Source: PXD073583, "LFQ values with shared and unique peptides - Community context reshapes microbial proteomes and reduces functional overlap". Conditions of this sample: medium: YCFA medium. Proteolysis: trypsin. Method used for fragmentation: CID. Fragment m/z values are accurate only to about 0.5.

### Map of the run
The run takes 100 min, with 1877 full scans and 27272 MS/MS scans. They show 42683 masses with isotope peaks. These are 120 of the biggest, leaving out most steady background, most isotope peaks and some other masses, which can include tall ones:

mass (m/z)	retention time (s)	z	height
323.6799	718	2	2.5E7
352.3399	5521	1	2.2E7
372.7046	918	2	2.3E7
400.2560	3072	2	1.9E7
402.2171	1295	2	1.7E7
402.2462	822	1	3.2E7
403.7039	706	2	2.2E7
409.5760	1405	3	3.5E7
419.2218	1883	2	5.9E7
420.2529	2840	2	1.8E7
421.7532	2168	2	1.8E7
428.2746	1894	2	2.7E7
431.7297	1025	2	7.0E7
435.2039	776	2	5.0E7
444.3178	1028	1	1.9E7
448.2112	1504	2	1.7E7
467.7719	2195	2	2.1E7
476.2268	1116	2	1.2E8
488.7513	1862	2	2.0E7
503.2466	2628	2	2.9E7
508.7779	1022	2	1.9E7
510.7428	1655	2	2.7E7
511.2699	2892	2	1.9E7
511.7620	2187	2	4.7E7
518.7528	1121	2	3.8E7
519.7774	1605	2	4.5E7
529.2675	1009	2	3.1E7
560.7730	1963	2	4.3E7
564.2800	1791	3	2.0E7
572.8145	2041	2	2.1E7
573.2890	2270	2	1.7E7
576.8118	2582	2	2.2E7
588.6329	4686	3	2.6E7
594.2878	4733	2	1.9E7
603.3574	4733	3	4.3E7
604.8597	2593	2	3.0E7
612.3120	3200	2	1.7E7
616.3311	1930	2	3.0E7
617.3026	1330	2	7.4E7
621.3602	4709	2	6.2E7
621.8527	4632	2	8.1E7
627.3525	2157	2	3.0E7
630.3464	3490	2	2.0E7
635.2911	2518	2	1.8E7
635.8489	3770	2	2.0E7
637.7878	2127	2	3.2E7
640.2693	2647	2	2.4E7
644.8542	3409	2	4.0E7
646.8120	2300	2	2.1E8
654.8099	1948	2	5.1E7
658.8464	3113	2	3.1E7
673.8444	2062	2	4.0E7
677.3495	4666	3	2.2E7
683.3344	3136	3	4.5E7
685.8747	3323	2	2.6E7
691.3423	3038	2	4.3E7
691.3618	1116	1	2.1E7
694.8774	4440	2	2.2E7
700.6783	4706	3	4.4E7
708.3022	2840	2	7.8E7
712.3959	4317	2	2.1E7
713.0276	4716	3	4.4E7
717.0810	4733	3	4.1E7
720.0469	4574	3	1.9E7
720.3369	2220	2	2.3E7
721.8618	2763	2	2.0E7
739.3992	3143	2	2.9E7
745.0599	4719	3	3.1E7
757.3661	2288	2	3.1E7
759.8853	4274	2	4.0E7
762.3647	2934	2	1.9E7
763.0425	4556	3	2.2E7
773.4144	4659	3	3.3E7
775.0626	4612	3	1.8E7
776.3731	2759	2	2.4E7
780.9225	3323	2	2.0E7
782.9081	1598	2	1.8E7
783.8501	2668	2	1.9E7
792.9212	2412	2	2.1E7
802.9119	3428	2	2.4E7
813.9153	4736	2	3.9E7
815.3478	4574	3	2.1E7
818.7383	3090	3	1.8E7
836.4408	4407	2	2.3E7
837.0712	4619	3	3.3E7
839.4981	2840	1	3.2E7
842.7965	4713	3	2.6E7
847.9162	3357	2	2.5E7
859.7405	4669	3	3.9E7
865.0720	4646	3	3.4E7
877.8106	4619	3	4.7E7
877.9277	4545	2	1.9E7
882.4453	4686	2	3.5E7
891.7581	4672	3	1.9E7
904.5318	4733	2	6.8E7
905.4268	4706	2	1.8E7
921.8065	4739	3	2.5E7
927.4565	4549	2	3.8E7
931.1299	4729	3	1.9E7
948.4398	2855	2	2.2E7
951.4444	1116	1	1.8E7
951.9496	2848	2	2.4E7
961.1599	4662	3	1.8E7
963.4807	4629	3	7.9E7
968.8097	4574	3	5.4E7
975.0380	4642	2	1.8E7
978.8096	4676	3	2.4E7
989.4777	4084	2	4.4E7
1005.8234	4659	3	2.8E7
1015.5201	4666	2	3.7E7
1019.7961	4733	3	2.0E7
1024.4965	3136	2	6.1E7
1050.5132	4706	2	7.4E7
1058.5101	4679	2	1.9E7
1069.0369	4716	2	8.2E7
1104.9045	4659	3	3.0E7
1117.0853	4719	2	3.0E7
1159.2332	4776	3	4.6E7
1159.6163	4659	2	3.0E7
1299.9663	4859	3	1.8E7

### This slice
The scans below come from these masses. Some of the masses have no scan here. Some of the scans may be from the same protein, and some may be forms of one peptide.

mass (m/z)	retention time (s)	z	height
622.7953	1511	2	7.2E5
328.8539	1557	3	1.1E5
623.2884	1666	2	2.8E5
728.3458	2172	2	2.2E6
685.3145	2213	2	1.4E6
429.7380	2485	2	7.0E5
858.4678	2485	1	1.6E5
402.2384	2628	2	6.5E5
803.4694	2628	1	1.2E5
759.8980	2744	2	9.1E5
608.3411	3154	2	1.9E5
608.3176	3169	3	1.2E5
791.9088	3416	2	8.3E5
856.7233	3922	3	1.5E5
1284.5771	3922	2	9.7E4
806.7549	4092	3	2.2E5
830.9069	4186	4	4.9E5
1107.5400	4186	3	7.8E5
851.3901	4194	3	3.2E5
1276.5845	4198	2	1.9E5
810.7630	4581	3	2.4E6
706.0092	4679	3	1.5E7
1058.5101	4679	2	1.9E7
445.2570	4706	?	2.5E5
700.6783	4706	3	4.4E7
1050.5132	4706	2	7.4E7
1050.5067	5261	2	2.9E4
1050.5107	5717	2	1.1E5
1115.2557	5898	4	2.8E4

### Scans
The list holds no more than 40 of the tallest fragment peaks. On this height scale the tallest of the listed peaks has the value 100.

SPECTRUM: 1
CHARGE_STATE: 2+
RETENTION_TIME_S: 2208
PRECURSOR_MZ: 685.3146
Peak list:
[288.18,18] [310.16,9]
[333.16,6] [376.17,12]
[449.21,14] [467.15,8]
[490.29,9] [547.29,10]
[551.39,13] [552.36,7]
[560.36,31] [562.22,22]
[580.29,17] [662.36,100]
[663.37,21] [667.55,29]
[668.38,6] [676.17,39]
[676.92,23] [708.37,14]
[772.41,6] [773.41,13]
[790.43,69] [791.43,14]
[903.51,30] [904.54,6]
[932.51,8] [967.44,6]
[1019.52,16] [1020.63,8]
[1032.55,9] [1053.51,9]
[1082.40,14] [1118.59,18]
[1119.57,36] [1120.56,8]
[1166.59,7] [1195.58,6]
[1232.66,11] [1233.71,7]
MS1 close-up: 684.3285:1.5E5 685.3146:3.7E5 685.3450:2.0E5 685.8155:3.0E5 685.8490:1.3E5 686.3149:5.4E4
Peak assignments: 288.18 y_2, 310.16 a_3, 449.21 b_4-H2O, 467.15 b_4, 490.29 y_4, 547.29 y_5, 551.39 y_10-H2O^2, 560.36 y_10^2, 562.22 b_5-H2O, 580.29 b_5, 662.36 y_6, 663.37 y_6 iso1, 676.17 precursor-H2O^2, 708.37 b_6, 772.41 y_7-H2O, 773.41 y_7-NH3, 790.43 y_7, 791.43 y_7 iso1, 903.51 y_8, 904.54 y_8 iso1, 967.44 b_9, 1032.55 y_9, 1082.40 b_10, 1119.57 y_10, 1120.56 y_10 iso1, 1195.58 b_11
Assignment: SYSELQN(+0.98)GSDIR 99%

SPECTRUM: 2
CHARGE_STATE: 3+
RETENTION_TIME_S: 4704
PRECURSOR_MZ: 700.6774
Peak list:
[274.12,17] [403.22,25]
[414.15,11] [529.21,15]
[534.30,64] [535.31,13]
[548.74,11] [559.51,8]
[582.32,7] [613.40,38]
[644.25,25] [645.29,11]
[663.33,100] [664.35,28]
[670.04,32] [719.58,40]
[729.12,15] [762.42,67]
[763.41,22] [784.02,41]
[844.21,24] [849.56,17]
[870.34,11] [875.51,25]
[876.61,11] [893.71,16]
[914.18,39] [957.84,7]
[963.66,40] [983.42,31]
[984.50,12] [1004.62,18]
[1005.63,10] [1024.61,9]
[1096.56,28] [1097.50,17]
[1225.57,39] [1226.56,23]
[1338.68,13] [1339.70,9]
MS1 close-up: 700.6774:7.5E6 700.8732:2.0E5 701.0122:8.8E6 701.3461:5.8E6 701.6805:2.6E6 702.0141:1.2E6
Peak assignments: 274.12 y_2, 403.22 y_3, 414.15 b_4, 529.21 b_5, 534.30 y_4, 535.31 y_4 iso1, 548.74 b_10^2, 559.51 y_9^2, 613.40 b_11^2, 644.25 b_6, 663.33 y_5, 664.35 y_5 iso1, 670.04 b_12^2, 719.58 b_13^2, 729.12 y_12^2, 762.42 y_6, 763.41 y_6 iso1, 784.02 b_14^2, 844.21 y_14^2, 849.56 b_15^2, 870.34 b_8, 875.51 y_7, 876.61 y_7 iso1, 893.71 y_15^2, 914.18 b_16^2, 957.84 y_16^2, 963.66 b_17^2, 983.42 b_9, 984.50 b_9 iso1, 1004.62 y_8, 1005.63 y_8 iso1, 1096.56 b_10, 1097.50 b_10 iso1, 1225.57 b_11, 1226.56 b_11 iso1, 1338.68 b_12, 1339.70 b_12 iso1
Assignment: ADQVDDPELIELVEMEVR 99%

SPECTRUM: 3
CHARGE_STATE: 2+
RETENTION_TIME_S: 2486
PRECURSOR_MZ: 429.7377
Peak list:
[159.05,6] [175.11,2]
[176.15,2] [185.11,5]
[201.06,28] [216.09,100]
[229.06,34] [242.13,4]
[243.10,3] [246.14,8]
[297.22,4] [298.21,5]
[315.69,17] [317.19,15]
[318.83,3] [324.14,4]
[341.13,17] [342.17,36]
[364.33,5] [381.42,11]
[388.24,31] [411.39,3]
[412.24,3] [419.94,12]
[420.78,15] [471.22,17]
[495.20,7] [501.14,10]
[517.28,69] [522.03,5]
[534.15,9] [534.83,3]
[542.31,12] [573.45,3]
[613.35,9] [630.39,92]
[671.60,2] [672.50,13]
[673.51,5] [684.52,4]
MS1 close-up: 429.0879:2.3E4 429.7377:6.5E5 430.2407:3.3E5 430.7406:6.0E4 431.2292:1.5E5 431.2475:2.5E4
Peak assignments: 175.11 y_1, 201.06 a_2, 229.06 b_2, 246.14 y_2, 315.69 y_6^2, 317.19 y_3, 324.14 b_3-H2O, 342.17 b_3, 388.24 y_4, 420.78 precursor-H2O^2, 471.22 b_4, 517.28 y_5, 542.31 b_5, 613.35 b_6, 630.39 y_6
Assignment: DLLEAAAR 99%

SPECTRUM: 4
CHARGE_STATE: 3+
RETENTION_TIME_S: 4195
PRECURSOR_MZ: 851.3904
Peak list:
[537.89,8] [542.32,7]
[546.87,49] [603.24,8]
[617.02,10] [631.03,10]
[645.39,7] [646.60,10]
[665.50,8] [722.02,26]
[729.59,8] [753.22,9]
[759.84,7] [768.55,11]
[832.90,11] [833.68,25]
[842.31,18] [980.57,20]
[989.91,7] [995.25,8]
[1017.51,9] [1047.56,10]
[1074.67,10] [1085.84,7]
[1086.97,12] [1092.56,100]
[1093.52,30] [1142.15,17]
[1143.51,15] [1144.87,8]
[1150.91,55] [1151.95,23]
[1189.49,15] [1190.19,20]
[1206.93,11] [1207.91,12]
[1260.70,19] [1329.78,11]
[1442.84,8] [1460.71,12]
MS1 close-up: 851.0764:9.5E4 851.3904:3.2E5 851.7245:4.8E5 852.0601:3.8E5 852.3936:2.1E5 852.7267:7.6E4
Peak assignments: 537.89 b_11^2, 546.87 y_9^2, 603.24 y_10^2, 631.03 b_12^2, 645.39 b_6, 665.50 b_13-H2O^2, 722.02 b_14-H2O^2, 768.55 y_13^2, 832.90 y_14^2, 989.91 y_18^2, 1017.51 b_10, 1074.67 b_11 or y_9-H2O, 1092.56 y_9, 1093.52 y_9 iso1, 1189.49 b_22^2, 1260.70 b_12, 1442.84 b_14-H2O, 1460.71 b_14
Assignment: MLEEAAGSVEGWSLPEENYEGVR 90%

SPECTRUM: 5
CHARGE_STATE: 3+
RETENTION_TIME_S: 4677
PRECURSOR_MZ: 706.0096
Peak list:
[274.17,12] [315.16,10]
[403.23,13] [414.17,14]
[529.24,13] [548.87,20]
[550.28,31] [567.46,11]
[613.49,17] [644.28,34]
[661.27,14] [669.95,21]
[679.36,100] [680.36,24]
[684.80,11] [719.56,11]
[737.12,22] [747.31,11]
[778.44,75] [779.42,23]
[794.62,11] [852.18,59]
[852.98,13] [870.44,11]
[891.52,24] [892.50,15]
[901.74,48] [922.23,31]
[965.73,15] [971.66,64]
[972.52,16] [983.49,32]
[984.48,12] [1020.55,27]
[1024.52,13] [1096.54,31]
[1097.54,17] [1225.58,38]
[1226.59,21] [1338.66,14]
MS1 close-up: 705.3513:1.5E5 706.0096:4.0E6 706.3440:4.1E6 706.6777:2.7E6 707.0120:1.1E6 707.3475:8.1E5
Relative to scan 2, the neutral mass is about 16.00 Da heavier. The peaks in common include that scan's b_10^2, b_11, b_11^2, b_12, b_12^2, b_13^2, y_2 and y_3. Shifted by that mass, divided by the ion's charge: that scan's b_16^2 to 922.23, b_17^2 to 971.66, y_4 to 550.28, y_5 to 679.36, y_6 to 778.44.
Peak assignments: 274.17 y_2, 315.16 b_3, 403.23 y_3, 414.17 b_4, 529.24 b_5, 548.87 b_10^2, 550.28 y_4, 567.46 y_9^2, 613.49 b_11^2, 644.28 b_6, 669.95 b_12^2, 679.36 y_5, 680.36 y_5 iso1, 719.56 b_13^2, 737.12 y_12^2, 778.44 y_6, 779.42 y_6 iso1, 794.62 y_13^2, 852.18 y_14^2, 870.44 b_8, 891.52 y_7, 892.50 y_7 iso1, 901.74 y_15^2, 922.23 b_16^2, 965.73 y_16^2, 971.66 b_17^2, 983.49 b_9, 984.48 b_9 iso1, 1020.55 y_8, 1096.54 b_10, 1097.54 b_10 iso1, 1225.58 b_11, 1226.59 b_11 iso1, 1338.66 b_12
Assignment: ADQVDDPELIELVEM(+15.99)EVR 99%

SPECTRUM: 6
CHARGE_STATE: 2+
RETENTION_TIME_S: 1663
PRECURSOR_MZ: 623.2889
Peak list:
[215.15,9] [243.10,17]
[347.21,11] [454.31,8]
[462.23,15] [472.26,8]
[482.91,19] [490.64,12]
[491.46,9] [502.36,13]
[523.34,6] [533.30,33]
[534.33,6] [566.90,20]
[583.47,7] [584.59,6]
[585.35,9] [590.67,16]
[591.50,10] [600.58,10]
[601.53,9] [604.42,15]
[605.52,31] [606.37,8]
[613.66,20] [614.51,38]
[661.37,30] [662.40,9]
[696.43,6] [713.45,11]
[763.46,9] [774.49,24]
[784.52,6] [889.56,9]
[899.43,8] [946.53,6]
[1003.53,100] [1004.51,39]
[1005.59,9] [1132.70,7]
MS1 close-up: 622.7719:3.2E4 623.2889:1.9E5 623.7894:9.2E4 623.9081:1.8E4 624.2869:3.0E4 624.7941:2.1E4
Peak assignments: 215.15 a_2, 243.10 b_2, 347.21 y_3, 454.31 b_5-H2O, 462.23 y_4, 472.26 b_5, 502.36 y_10^2, 533.30 y_5, 534.33 y_5 iso1, 566.90 y_11^2, 585.35 b_6, 614.51 precursor-H2O^2, 661.37 y_6, 662.40 y_6 iso1, 696.43 b_7-NH3, 713.45 b_7, 774.49 y_7, 784.52 b_8, 889.56 y_8, 899.43 b_9, 946.53 y_9, 1003.53 y_10, 1004.51 y_10 iso1, 1132.70 y_11
Assignment: IEGGDLQAN(+0.98)GDR 99%

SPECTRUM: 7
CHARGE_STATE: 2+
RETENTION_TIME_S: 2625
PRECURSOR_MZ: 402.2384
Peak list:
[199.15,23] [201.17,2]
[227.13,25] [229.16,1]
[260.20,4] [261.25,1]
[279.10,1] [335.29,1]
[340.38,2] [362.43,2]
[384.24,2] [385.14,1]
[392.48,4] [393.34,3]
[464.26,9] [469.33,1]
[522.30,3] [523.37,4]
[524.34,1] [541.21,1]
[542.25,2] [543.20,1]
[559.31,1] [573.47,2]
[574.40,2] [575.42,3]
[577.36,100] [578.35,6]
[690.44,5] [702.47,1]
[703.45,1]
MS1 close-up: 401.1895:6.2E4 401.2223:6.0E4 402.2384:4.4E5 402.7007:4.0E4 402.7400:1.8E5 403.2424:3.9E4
Peak assignments: 199.15 a_2, 227.13 b_2, 340.38 b_3, 464.26 y_4, 577.36 y_5, 578.35 y_5 iso1, 690.44 y_6
Assignment: LLIEMGK 85%

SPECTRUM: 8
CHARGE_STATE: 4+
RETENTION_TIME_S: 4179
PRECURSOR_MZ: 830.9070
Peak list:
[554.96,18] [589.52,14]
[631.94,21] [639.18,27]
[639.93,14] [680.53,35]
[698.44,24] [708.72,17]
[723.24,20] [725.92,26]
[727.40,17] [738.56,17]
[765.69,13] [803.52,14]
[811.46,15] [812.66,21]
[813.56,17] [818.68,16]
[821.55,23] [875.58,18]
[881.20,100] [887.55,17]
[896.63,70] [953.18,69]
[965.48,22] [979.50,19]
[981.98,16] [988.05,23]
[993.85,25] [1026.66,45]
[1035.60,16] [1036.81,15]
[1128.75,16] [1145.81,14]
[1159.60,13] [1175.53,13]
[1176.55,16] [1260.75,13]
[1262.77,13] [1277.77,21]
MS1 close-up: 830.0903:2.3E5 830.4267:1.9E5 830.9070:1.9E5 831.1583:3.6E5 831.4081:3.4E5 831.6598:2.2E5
Peak assignments: 680.53 b_7, 698.44 y_6, 725.92 y_13^2, 765.69 b_15^2, 811.46 y_7, 881.20 y_24^3, 896.63 b_9 or y_16^2, 953.18 y_17^2, 1026.66 y_18^2, 1159.60 y_10
Assignment: VLEPLGADTTGSQFLEPDGSFPNHIPNPENK 90%

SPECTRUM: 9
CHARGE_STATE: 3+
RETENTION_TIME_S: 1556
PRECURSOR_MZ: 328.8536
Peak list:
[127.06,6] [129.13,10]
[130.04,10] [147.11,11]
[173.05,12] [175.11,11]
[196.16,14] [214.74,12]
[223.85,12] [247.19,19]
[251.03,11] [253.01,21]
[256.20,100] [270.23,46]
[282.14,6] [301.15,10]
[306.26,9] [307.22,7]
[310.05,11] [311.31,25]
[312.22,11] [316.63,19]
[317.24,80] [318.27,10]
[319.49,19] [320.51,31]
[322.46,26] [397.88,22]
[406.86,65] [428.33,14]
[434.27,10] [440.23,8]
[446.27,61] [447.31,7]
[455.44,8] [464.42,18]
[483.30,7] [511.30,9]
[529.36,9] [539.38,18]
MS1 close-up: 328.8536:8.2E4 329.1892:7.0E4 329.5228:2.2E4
Peak assignments: 129.13 y_1-H2O, 147.11 y_1, 173.05 b_2, 223.85 y_4^2, 270.23 b_5^2, 301.15 a_3, 317.24 y_3, 406.86 y_7^2, 446.27 y_4, 447.31 y_4 iso1, 455.44 y_8-H2O^2, 464.42 y_8^2, 539.38 b_5
Assignment: GDRPLEGLK 99%

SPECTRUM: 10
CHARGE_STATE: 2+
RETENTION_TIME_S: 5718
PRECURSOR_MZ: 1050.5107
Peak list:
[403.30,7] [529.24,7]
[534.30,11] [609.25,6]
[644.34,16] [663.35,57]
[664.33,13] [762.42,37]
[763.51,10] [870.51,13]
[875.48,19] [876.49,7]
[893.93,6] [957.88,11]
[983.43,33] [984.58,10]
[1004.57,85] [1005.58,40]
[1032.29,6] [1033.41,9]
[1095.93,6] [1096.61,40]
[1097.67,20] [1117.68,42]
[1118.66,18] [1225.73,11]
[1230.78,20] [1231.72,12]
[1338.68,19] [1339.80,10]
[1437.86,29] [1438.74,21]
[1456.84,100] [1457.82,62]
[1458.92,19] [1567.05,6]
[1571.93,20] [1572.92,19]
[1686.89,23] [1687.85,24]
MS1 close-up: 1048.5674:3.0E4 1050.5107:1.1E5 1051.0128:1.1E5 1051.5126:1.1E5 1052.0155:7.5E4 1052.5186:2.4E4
Same neutral mass as scan 2, in a different charge state, but 17 min later. Shared peaks include scan 2's y_3, y_4, y_5, y_6, y_7, y_8, y_15^2 and y_16^2.
Peak assignments: 403.30 y_3, 529.24 b_5, 534.30 y_4, 644.34 b_6, 663.35 y_5, 664.33 y_5 iso1, 762.42 y_6, 763.51 y_6 iso1, 870.51 b_8, 875.48 y_7, 876.49 y_7 iso1, 893.93 y_15^2, 957.88 y_16^2, 983.43 b_9, 984.58 b_9 iso1, 1004.57 y_8, 1005.58 y_8 iso1, 1096.61 b_10, 1097.67 b_10 iso1, 1117.68 y_9, 1118.66 y_9 iso1, 1225.73 b_11, 1230.78 y_10, 1231.72 y_10 iso1, 1338.68 b_12, 1339.80 b_12 iso1, 1437.86 b_13, 1438.74 b_13 iso1, 1456.84 y_12, 1457.82 y_12 iso1, 1571.93 y_13, 1572.92 y_13 iso1, 1686.89 y_14, 1687.85 y_14 iso1
Assignment: ADQVDDPELIELVEMEVR 99%

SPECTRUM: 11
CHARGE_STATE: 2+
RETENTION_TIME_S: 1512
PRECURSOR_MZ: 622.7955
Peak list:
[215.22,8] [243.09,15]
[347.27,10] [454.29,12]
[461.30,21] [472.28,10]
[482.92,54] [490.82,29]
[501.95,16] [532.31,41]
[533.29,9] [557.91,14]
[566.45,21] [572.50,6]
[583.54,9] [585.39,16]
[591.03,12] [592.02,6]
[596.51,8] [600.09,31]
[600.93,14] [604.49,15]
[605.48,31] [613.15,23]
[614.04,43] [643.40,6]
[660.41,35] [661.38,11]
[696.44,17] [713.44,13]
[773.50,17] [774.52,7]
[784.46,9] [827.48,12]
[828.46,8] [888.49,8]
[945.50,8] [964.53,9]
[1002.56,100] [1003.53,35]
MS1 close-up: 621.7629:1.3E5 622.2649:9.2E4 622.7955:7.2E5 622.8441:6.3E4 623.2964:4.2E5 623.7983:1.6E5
Relative to scan 6, the neutral mass is about 0.99 Da lighter. The peaks in common include scan 6's b_2, b_5, b_6, b_7, b_8, y_3, y_10^2 and y_11^2.
Peak assignments: 215.22 a_2, 243.09 b_2, 347.27 y_3, 454.29 b_5-H2O, 461.30 y_4, 472.28 b_5, 501.95 y_10^2, 532.31 y_5, 533.29 y_5 iso1, 566.45 y_11^2, 585.39 b_6, 614.04 precursor-H2O^2, 643.40 y_6-NH3, 660.41 y_6, 661.38 y_6 iso1, 696.44 b_7-NH3, 713.44 b_7, 773.50 y_7, 774.52 y_7 iso1, 784.46 b_8, 888.49 y_8, 945.50 y_9, 1002.56 y_10, 1003.53 y_10 iso1
Assignment: IEGGDLQANGDR 99%

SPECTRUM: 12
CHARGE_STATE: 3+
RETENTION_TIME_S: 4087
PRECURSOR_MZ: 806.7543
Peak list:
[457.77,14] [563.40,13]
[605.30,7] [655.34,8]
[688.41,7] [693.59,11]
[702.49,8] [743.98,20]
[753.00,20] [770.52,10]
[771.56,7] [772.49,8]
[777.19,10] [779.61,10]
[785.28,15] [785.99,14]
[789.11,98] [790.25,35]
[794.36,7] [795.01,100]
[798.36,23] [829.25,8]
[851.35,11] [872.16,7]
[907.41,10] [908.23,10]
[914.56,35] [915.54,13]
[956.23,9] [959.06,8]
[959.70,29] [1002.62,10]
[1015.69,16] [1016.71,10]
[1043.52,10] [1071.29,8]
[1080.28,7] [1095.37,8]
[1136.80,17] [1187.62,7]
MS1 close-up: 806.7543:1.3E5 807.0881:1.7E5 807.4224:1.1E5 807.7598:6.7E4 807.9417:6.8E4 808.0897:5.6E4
Peak assignments: 457.77 y_8^2, 605.30 y_5, 693.59 b_13-H2O^2, 702.49 b_13^2, 743.98 b_14-H2O^2, 753.00 b_14^2, 772.49 b_7, 851.35 b_16^2, 907.41 b_17^2, 914.56 y_8, 915.54 y_8 iso1, 956.23 b_18-H2O^2, 1015.69 y_9 or b_19^2, 1071.29 b_20-H2O^2, 1136.80 b_21^2, 1187.62 b_11
Assignment: ELTELADKLSSSETPVLDTEIK 90%

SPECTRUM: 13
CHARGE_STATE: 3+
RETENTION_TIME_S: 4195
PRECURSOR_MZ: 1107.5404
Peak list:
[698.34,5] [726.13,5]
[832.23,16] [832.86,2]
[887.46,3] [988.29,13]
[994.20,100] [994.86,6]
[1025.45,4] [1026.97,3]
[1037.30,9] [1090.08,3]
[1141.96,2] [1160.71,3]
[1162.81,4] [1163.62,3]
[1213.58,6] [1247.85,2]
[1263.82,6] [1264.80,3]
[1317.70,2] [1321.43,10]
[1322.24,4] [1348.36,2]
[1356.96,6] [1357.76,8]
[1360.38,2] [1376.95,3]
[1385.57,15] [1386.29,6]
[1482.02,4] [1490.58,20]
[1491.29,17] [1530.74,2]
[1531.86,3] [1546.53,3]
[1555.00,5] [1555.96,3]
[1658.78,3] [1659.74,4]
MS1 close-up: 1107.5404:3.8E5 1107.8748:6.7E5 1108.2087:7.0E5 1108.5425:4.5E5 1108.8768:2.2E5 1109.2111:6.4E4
Peak assignments: 698.34 y_6, 832.23 y_15^2, 887.46 y_16-H2O^2, 988.29 y_28-NH3^3 or y_28-H2O^3, 994.20 y_28^3, 1037.30 y_29^3, 1162.81 y_21^2, 1263.82 y_23^2, 1321.43 y_24^2, 1356.96 y_25^2, 1385.57 y_26^2, 1490.58 y_28^2, 1530.74 b_29^2, 1555.00 y_29^2, 1658.78 b_16
Assignment: VLEPLGADTTGSQFLEPDGSFPNHIPNPENK 90%

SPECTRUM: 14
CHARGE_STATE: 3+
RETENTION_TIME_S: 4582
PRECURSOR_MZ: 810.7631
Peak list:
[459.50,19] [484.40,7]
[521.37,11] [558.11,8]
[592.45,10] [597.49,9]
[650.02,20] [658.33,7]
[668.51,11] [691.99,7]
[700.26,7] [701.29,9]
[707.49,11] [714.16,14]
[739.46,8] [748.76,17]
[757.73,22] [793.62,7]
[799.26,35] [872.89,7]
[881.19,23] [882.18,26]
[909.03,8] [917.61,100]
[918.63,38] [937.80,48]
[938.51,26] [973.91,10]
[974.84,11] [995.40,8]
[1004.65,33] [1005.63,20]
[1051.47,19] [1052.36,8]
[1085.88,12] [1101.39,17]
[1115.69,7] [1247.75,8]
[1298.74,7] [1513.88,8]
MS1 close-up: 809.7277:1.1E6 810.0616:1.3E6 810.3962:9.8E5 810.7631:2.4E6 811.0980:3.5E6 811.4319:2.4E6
Peak assignments: 459.50 y_8^2, 484.40 b_4, 521.37 y_4, 592.45 y_5, 597.49 b_5, 650.02 b_12^2, 668.51 b_6, 707.49 y_6, 714.16 b_13^2, 748.76 b_14-H2O^2, 757.73 b_14^2, 872.89 y_16-H2O^2, 882.18 y_16^2, 917.61 y_8, 918.63 y_8 iso1, 973.91 y_18^2, 1004.65 y_9, 1005.63 y_9 iso1, 1085.88 b_20^2, 1115.69 y_10-NH3, 1247.75 y_11, 1298.74 b_12, 1513.88 b_14
Assignment: LKEILAGEDTLDQSPLDAFINK 99%

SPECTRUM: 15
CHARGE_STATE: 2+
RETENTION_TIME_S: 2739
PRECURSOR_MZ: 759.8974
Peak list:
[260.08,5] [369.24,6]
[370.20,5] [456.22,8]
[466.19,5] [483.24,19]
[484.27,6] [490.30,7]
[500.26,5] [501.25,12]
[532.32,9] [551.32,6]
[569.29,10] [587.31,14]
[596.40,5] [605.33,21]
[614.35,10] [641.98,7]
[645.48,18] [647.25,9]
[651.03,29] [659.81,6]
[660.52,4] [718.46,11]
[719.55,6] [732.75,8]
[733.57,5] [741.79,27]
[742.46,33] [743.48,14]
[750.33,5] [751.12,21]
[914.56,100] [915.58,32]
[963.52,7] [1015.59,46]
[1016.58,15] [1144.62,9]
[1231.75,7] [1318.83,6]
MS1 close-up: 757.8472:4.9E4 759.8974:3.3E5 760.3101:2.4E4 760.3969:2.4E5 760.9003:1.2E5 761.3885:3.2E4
Peak assignments: 490.30 y_4, 587.31 b_6-H2O or y_5-H2O, 605.33 b_6 or y_5, 651.03 y_12-H2O^2, 659.81 y_12^2, 718.46 y_6, 719.55 y_6 iso1, 751.12 precursor-H2O^2, 914.56 y_8, 915.58 y_8 iso1, 1015.59 y_9, 1016.58 y_9 iso1, 1144.62 y_10, 1231.75 y_11, 1318.83 y_12
Assignment: LSSSETPVLDTEIK 99%

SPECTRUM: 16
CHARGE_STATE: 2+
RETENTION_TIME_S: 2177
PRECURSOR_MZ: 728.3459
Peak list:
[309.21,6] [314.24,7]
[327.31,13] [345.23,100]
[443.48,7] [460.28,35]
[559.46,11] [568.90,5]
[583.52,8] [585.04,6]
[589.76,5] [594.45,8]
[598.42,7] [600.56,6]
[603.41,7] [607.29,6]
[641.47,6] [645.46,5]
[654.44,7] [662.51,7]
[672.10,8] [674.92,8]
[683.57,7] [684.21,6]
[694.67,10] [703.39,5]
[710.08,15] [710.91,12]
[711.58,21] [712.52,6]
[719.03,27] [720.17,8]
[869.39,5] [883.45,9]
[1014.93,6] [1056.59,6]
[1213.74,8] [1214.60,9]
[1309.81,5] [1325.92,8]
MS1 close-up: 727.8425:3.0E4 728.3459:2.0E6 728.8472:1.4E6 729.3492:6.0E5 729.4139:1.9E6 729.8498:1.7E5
Peak assignments: none made
Assignment: no confident match

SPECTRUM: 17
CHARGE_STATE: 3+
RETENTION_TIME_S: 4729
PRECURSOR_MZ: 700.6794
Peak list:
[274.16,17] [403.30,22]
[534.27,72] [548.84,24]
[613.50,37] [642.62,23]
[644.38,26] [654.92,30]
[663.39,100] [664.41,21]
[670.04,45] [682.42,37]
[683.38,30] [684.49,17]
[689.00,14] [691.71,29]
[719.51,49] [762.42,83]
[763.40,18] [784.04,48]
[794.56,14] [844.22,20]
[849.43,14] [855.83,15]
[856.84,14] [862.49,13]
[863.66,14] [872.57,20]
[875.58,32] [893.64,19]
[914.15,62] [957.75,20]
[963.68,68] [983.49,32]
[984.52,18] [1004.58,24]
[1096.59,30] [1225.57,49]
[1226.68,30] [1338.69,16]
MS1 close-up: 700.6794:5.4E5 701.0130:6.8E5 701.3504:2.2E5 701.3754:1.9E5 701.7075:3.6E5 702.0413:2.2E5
Same precursor as scan 2 and at about the same time. Shared peaks include that scan's y_4, y_5, y_6, y_7, y_8, y_14^2, y_15^2 and y_16^2.
Peak assignments: 274.16 y_2, 403.30 y_3, 534.27 y_4, 548.84 b_10^2, 613.50 b_11^2, 644.38 b_6, 663.39 y_5, 664.41 y_5 iso1, 670.04 b_12^2, 719.51 b_13^2, 762.42 y_6, 763.40 y_6 iso1, 784.04 b_14^2, 844.22 y_14^2, 849.43 b_15^2, 875.58 y_7, 893.64 y_15^2, 914.15 b_16^2, 957.75 y_16^2, 963.68 b_17^2, 983.49 b_9, 984.52 b_9 iso1, 1004.58 y_8, 1096.59 b_10, 1225.57 b_11, 1226.68 b_11 iso1, 1338.69 b_12
Assignment: ADQVDDPELIELVEMEVR 99%

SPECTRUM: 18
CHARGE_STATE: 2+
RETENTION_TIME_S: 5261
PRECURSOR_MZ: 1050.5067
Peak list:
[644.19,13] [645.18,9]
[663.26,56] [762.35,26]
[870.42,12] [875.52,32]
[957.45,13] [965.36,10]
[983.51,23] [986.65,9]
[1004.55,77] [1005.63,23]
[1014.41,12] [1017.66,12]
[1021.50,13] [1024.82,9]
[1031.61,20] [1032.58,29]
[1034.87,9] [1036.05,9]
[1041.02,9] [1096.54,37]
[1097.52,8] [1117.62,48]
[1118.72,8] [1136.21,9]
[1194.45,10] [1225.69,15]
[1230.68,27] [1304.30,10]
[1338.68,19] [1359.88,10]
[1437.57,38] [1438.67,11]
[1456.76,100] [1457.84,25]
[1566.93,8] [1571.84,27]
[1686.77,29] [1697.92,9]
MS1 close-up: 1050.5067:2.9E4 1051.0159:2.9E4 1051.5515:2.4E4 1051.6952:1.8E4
The same precursor as scan 10, but 8 min earlier. The peaks in common include scan 10's y_7, y_8, y_9, y_10, y_12, y_13, y_14 and y_16^2.
Peak assignments: 644.19 b_6, 663.26 y_5, 762.35 y_6, 870.42 b_8, 875.52 y_7, 957.45 y_16^2, 965.36 b_9-H2O, 983.51 b_9, 1004.55 y_8, 1005.63 y_8 iso1, 1096.54 b_10, 1097.52 b_10 iso1, 1117.62 y_9, 1118.72 y_9 iso1, 1225.69 b_11, 1230.68 y_10, 1338.68 b_12, 1359.88 y_11, 1437.57 b_13, 1438.67 b_13 iso1, 1456.76 y_12, 1457.84 y_12 iso1, 1571.84 y_13, 1686.77 y_14, 1697.92 b_15
Assignment: ADQVDDPELIELVEMEVR 99%

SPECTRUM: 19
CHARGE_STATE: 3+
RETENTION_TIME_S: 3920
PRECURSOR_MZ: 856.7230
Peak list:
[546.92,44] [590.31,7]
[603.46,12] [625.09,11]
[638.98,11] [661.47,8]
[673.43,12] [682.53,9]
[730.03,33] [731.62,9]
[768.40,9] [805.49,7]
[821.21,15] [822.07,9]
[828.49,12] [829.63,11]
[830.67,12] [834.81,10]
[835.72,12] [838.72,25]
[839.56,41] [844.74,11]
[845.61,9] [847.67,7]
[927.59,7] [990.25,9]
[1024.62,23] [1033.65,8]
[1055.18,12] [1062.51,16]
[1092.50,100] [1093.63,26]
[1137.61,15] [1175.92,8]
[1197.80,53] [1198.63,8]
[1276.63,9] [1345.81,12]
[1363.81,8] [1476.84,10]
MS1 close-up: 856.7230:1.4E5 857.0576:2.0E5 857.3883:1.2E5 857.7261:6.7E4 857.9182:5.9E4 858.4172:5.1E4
Against scan 4, this peptide measures about 16.00 Da heavier. The peaks in common include scan 4's y_9, y_9^2, y_10^2, y_13^2 and y_18^2. Shifted by that mass, divided by the ion's charge: scan 4's b_6 to 661.47, b_10 to 1033.65, b_12 to 1276.63, b_12^2 to 638.98, b_14 to 1476.84.
Peak assignments: 546.92 y_9^2, 590.31 b_5, 603.46 y_10^2, 638.98 b_12^2, 661.47 b_6, 673.43 b_13-H2O^2, 682.53 b_13^2, 730.03 b_14-H2O^2, 768.40 y_13^2, 805.49 b_8, 990.25 y_18^2, 1033.65 b_10, 1055.18 b_19^2, 1092.50 y_9, 1093.63 y_9 iso1, 1197.80 b_22^2, 1276.63 b_12, 1363.81 b_13, 1476.84 b_14
Assignment: M(+15.99)LEEAAGSVEGWSLPEENYEGVR 90%

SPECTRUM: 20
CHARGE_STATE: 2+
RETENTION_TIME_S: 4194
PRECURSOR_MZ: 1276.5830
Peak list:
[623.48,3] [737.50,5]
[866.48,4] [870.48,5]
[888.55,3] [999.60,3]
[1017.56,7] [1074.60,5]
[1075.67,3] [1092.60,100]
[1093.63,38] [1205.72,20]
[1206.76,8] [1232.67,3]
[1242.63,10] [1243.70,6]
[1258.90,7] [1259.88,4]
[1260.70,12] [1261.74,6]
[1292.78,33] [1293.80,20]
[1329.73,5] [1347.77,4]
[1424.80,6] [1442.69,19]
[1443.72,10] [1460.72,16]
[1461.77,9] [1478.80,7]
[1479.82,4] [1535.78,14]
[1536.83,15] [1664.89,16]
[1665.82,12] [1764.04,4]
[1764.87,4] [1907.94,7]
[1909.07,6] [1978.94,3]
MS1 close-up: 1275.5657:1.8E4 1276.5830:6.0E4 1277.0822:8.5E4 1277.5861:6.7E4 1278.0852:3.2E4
The same neutral mass as scan 4, at another charge and at about the same time. The peaks in common include that scan's b_10, b_12, b_14 and y_9.
Peak assignments: 623.48 y_5, 737.50 y_6, 866.48 y_7, 870.48 b_9-H2O, 888.55 b_9, 999.60 b_10-H2O, 1017.56 b_10, 1092.60 y_9, 1093.63 y_9 iso1, 1205.72 y_10, 1206.76 y_10 iso1, 1232.67 a_12, 1242.63 b_12-H2O, 1243.70 b_12-H2O iso1, 1260.70 b_12, 1261.74 b_12 iso1, 1292.78 y_11, 1293.80 y_11 iso1, 1329.73 b_13-H2O, 1347.77 b_13, 1442.69 b_14-H2O, 1443.72 b_14-H2O iso1, 1460.72 b_14, 1478.80 y_12, 1479.82 y_12 iso1, 1535.78 y_13, 1536.83 y_13 iso1, 1664.89 y_14, 1665.82 y_14 iso1, 1764.04 y_15, 1764.87 y_15 iso1, 1907.94 y_17, 1909.07 y_17 iso1, 1978.94 y_18
Assignment: MLEEAAGSVEGWSLPEENYEGVR 99%

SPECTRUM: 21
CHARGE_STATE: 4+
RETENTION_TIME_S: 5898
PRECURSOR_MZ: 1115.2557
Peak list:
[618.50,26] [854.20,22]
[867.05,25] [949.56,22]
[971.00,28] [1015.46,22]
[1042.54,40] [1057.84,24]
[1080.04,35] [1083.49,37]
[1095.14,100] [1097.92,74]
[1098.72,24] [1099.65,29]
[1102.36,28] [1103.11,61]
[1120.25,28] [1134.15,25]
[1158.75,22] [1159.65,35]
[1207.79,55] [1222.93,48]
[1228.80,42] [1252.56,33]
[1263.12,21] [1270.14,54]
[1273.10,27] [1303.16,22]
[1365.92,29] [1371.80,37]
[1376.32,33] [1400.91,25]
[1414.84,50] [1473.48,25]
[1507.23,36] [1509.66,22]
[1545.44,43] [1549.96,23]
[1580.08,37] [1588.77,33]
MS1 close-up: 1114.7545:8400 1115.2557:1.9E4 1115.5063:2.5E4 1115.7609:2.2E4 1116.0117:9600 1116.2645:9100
Peak assignments: none made
Assignment: unassigned

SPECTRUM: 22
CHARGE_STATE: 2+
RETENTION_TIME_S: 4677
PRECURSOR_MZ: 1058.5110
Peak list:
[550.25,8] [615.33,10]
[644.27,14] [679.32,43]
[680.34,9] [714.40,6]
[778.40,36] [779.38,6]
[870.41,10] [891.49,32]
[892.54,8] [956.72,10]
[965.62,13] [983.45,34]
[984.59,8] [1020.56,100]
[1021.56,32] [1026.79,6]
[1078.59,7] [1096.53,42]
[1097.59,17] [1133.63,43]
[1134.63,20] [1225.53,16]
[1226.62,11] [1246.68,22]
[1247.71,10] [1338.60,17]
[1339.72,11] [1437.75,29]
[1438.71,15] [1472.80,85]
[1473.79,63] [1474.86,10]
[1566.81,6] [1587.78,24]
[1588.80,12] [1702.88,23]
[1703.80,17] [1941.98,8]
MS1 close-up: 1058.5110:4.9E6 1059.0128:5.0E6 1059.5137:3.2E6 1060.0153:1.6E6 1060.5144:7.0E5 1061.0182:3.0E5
The same neutral mass as scan 5, in a different charge state and at about the same time. The peaks in common include scan 5's b_11, b_12, y_4, y_5, y_6, y_7, y_8 and y_16^2.
Peak assignments: 550.25 y_4, 644.27 b_6, 679.32 y_5, 680.34 y_5 iso1, 778.40 y_6, 779.38 y_6 iso1, 870.41 b_8, 891.49 y_7, 892.54 y_7 iso1, 956.72 y_16-H2O^2, 965.62 y_16^2, 983.45 b_9, 984.59 b_9 iso1, 1020.56 y_8, 1021.56 y_8 iso1, 1078.59 b_10-H2O, 1096.53 b_10, 1097.59 b_10 iso1, 1133.63 y_9, 1134.63 y_9 iso1, 1225.53 b_11, 1226.62 b_11 iso1, 1246.68 y_10, 1247.71 y_10 iso1, 1338.60 b_12, 1339.72 b_12 iso1, 1437.75 b_13, 1438.71 b_13 iso1, 1472.80 y_12, 1473.79 y_12 iso1, 1566.81 b_14, 1587.78 y_13, 1588.80 y_13 iso1, 1702.88 y_14, 1703.80 y_14 iso1, 1941.98 b_17
Assignment: ADQVDDPELIELVEM(+15.99)EVR 99%

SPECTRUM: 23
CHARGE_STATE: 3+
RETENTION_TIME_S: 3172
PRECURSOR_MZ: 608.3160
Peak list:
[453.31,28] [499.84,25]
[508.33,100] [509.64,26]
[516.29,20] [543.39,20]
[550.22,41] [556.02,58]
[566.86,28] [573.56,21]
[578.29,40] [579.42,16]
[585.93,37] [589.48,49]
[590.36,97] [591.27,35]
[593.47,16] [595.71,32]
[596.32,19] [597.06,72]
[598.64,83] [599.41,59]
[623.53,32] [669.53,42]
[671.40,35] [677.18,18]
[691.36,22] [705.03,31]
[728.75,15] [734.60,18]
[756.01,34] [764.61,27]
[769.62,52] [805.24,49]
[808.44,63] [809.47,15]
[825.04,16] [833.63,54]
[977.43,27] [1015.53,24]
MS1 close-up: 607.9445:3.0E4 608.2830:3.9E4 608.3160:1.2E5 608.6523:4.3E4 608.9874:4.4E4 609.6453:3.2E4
Peak assignments: 453.31 b_8^2, 508.33 y_9^2, 509.64 b_9^2, 566.86 b_10^2, 578.29 y_5, 579.42 y_5 iso1, 623.53 b_11^2, 677.18 b_6, 691.36 y_6, 734.60 y_13-H2O^2, 805.24 y_7, 808.44 b_7, 809.47 b_7 iso1, 1015.53 y_9
Assignment: SLHEPIMPLNIESNTK 90%

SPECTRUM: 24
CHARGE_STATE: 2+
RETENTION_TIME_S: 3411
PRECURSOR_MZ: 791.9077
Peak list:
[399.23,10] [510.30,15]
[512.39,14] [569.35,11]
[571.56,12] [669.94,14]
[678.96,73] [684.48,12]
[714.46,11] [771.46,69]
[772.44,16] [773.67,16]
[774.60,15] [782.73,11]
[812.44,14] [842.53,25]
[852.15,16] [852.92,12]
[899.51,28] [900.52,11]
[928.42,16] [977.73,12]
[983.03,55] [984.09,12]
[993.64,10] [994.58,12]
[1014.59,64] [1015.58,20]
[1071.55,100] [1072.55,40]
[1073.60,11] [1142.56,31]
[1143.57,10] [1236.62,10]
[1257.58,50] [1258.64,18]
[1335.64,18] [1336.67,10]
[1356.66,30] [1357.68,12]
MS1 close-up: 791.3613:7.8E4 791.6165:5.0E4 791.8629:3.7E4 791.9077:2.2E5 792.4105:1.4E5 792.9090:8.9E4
Peak assignments: 510.30 y_4, 512.39 b_5, 569.35 b_6, 678.96 y_14^2, 684.48 b_7, 714.46 y_6, 771.46 y_7, 772.44 y_7 iso1, 812.44 b_9, 842.53 y_8, 899.51 y_9, 900.52 y_9 iso1, 1014.59 y_10, 1015.58 y_10 iso1, 1071.55 y_11, 1072.55 y_11 iso1, 1073.60 b_12, 1142.56 y_12, 1143.57 y_12 iso1, 1236.62 b_13, 1257.58 y_13, 1258.64 y_13 iso1, 1335.64 b_14, 1336.67 b_14 iso1, 1356.66 y_14, 1357.68 y_14 iso1
Assignment: IIVDAGN(+0.98)GAGGFYVTK 99%

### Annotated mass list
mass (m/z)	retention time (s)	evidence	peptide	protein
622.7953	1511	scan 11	IEGGDLQANGDR	Phosphomannomutase (A0A1M5ZWF3)
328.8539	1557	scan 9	GDRPLEGLK	Phosphomannomutase (A0A1M5ZWF3)
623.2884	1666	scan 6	IEGGDLQAN(+0.98)GDR	Phosphomannomutase (A0A1M5ZWF3)
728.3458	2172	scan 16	not assigned	-
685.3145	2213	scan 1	SYSELQN(+0.98)GSDIR	Phosphomannomutase (A0A1M5ZWF3)
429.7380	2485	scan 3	DLLEAAAR	Phosphomannomutase (A0A1M5ZWF3)
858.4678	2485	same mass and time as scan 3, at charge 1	DLLEAAAR	Phosphomannomutase (A0A1M5ZWF3)
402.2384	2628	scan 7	LLIEMGK	Phosphomannomutase (A0A1M5ZWF3)
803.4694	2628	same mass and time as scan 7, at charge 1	LLIEMGK	Phosphomannomutase (A0A1M5ZWF3)
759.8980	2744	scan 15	LSSSETPVLDTEIK	Phosphomannomutase (A0A1M5ZWF3)
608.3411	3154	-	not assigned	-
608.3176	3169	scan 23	SLHEPIMPLNIESNTK	Phosphomannomutase (A0A1M5ZWF3)
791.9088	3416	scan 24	IIVDAGN(+0.98)GAGGFYVTK	Phosphomannomutase (A0A1M5ZWF3)
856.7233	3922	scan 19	M(+15.99)LEEAAGSVEGWSLPEENYEGVR	Phosphomannomutase (A0A1M5ZWF3)
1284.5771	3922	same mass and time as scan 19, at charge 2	M(+15.99)LEEAAGSVEGWSLPEENYEGVR	Phosphomannomutase (A0A1M5ZWF3)
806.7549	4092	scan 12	ELTELADKLSSSETPVLDTEIK	Phosphomannomutase (A0A1M5ZWF3)
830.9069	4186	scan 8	VLEPLGADTTGSQFLEPDGSFPNHIPNPENK	Phosphomannomutase (A0A1M5ZWF3)
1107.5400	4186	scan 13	VLEPLGADTTGSQFLEPDGSFPNHIPNPENK	Phosphomannomutase (A0A1M5ZWF3)
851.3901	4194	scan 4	MLEEAAGSVEGWSLPEENYEGVR	Phosphomannomutase (A0A1M5ZWF3)
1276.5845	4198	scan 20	MLEEAAGSVEGWSLPEENYEGVR	Phosphomannomutase (A0A1M5ZWF3)
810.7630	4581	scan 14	LKEILAGEDTLDQSPLDAFINK	Phosphomannomutase (A0A1M5ZWF3)
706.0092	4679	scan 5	ADQVDDPELIELVEM(+15.99)EVR	tuf
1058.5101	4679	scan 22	ADQVDDPELIELVEM(+15.99)EVR	tuf
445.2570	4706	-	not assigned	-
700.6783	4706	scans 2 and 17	ADQVDDPELIELVEMEVR	tuf
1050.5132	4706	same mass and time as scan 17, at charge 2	ADQVDDPELIELVEMEVR	tuf
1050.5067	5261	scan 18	ADQVDDPELIELVEMEVR	tuf
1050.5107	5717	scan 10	ADQVDDPELIELVEMEVR	tuf
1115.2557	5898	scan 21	not assigned	-

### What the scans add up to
- Scans 1, 3, 4, 6, 7, 8, 9, 11, 12, 13, 14, 15, 19, 20, 23 and 24: 12 peptides of Phosphomannomutase (SAMN02745229_02790, A0A1M5ZWF3, Butyrivibrio fibrisolvens). These scans cover residues 2-13, 66-73, 142-163, 186-241, 374-380, 409-420, 424-446, 463-478 and 488-509 of its 509 residues.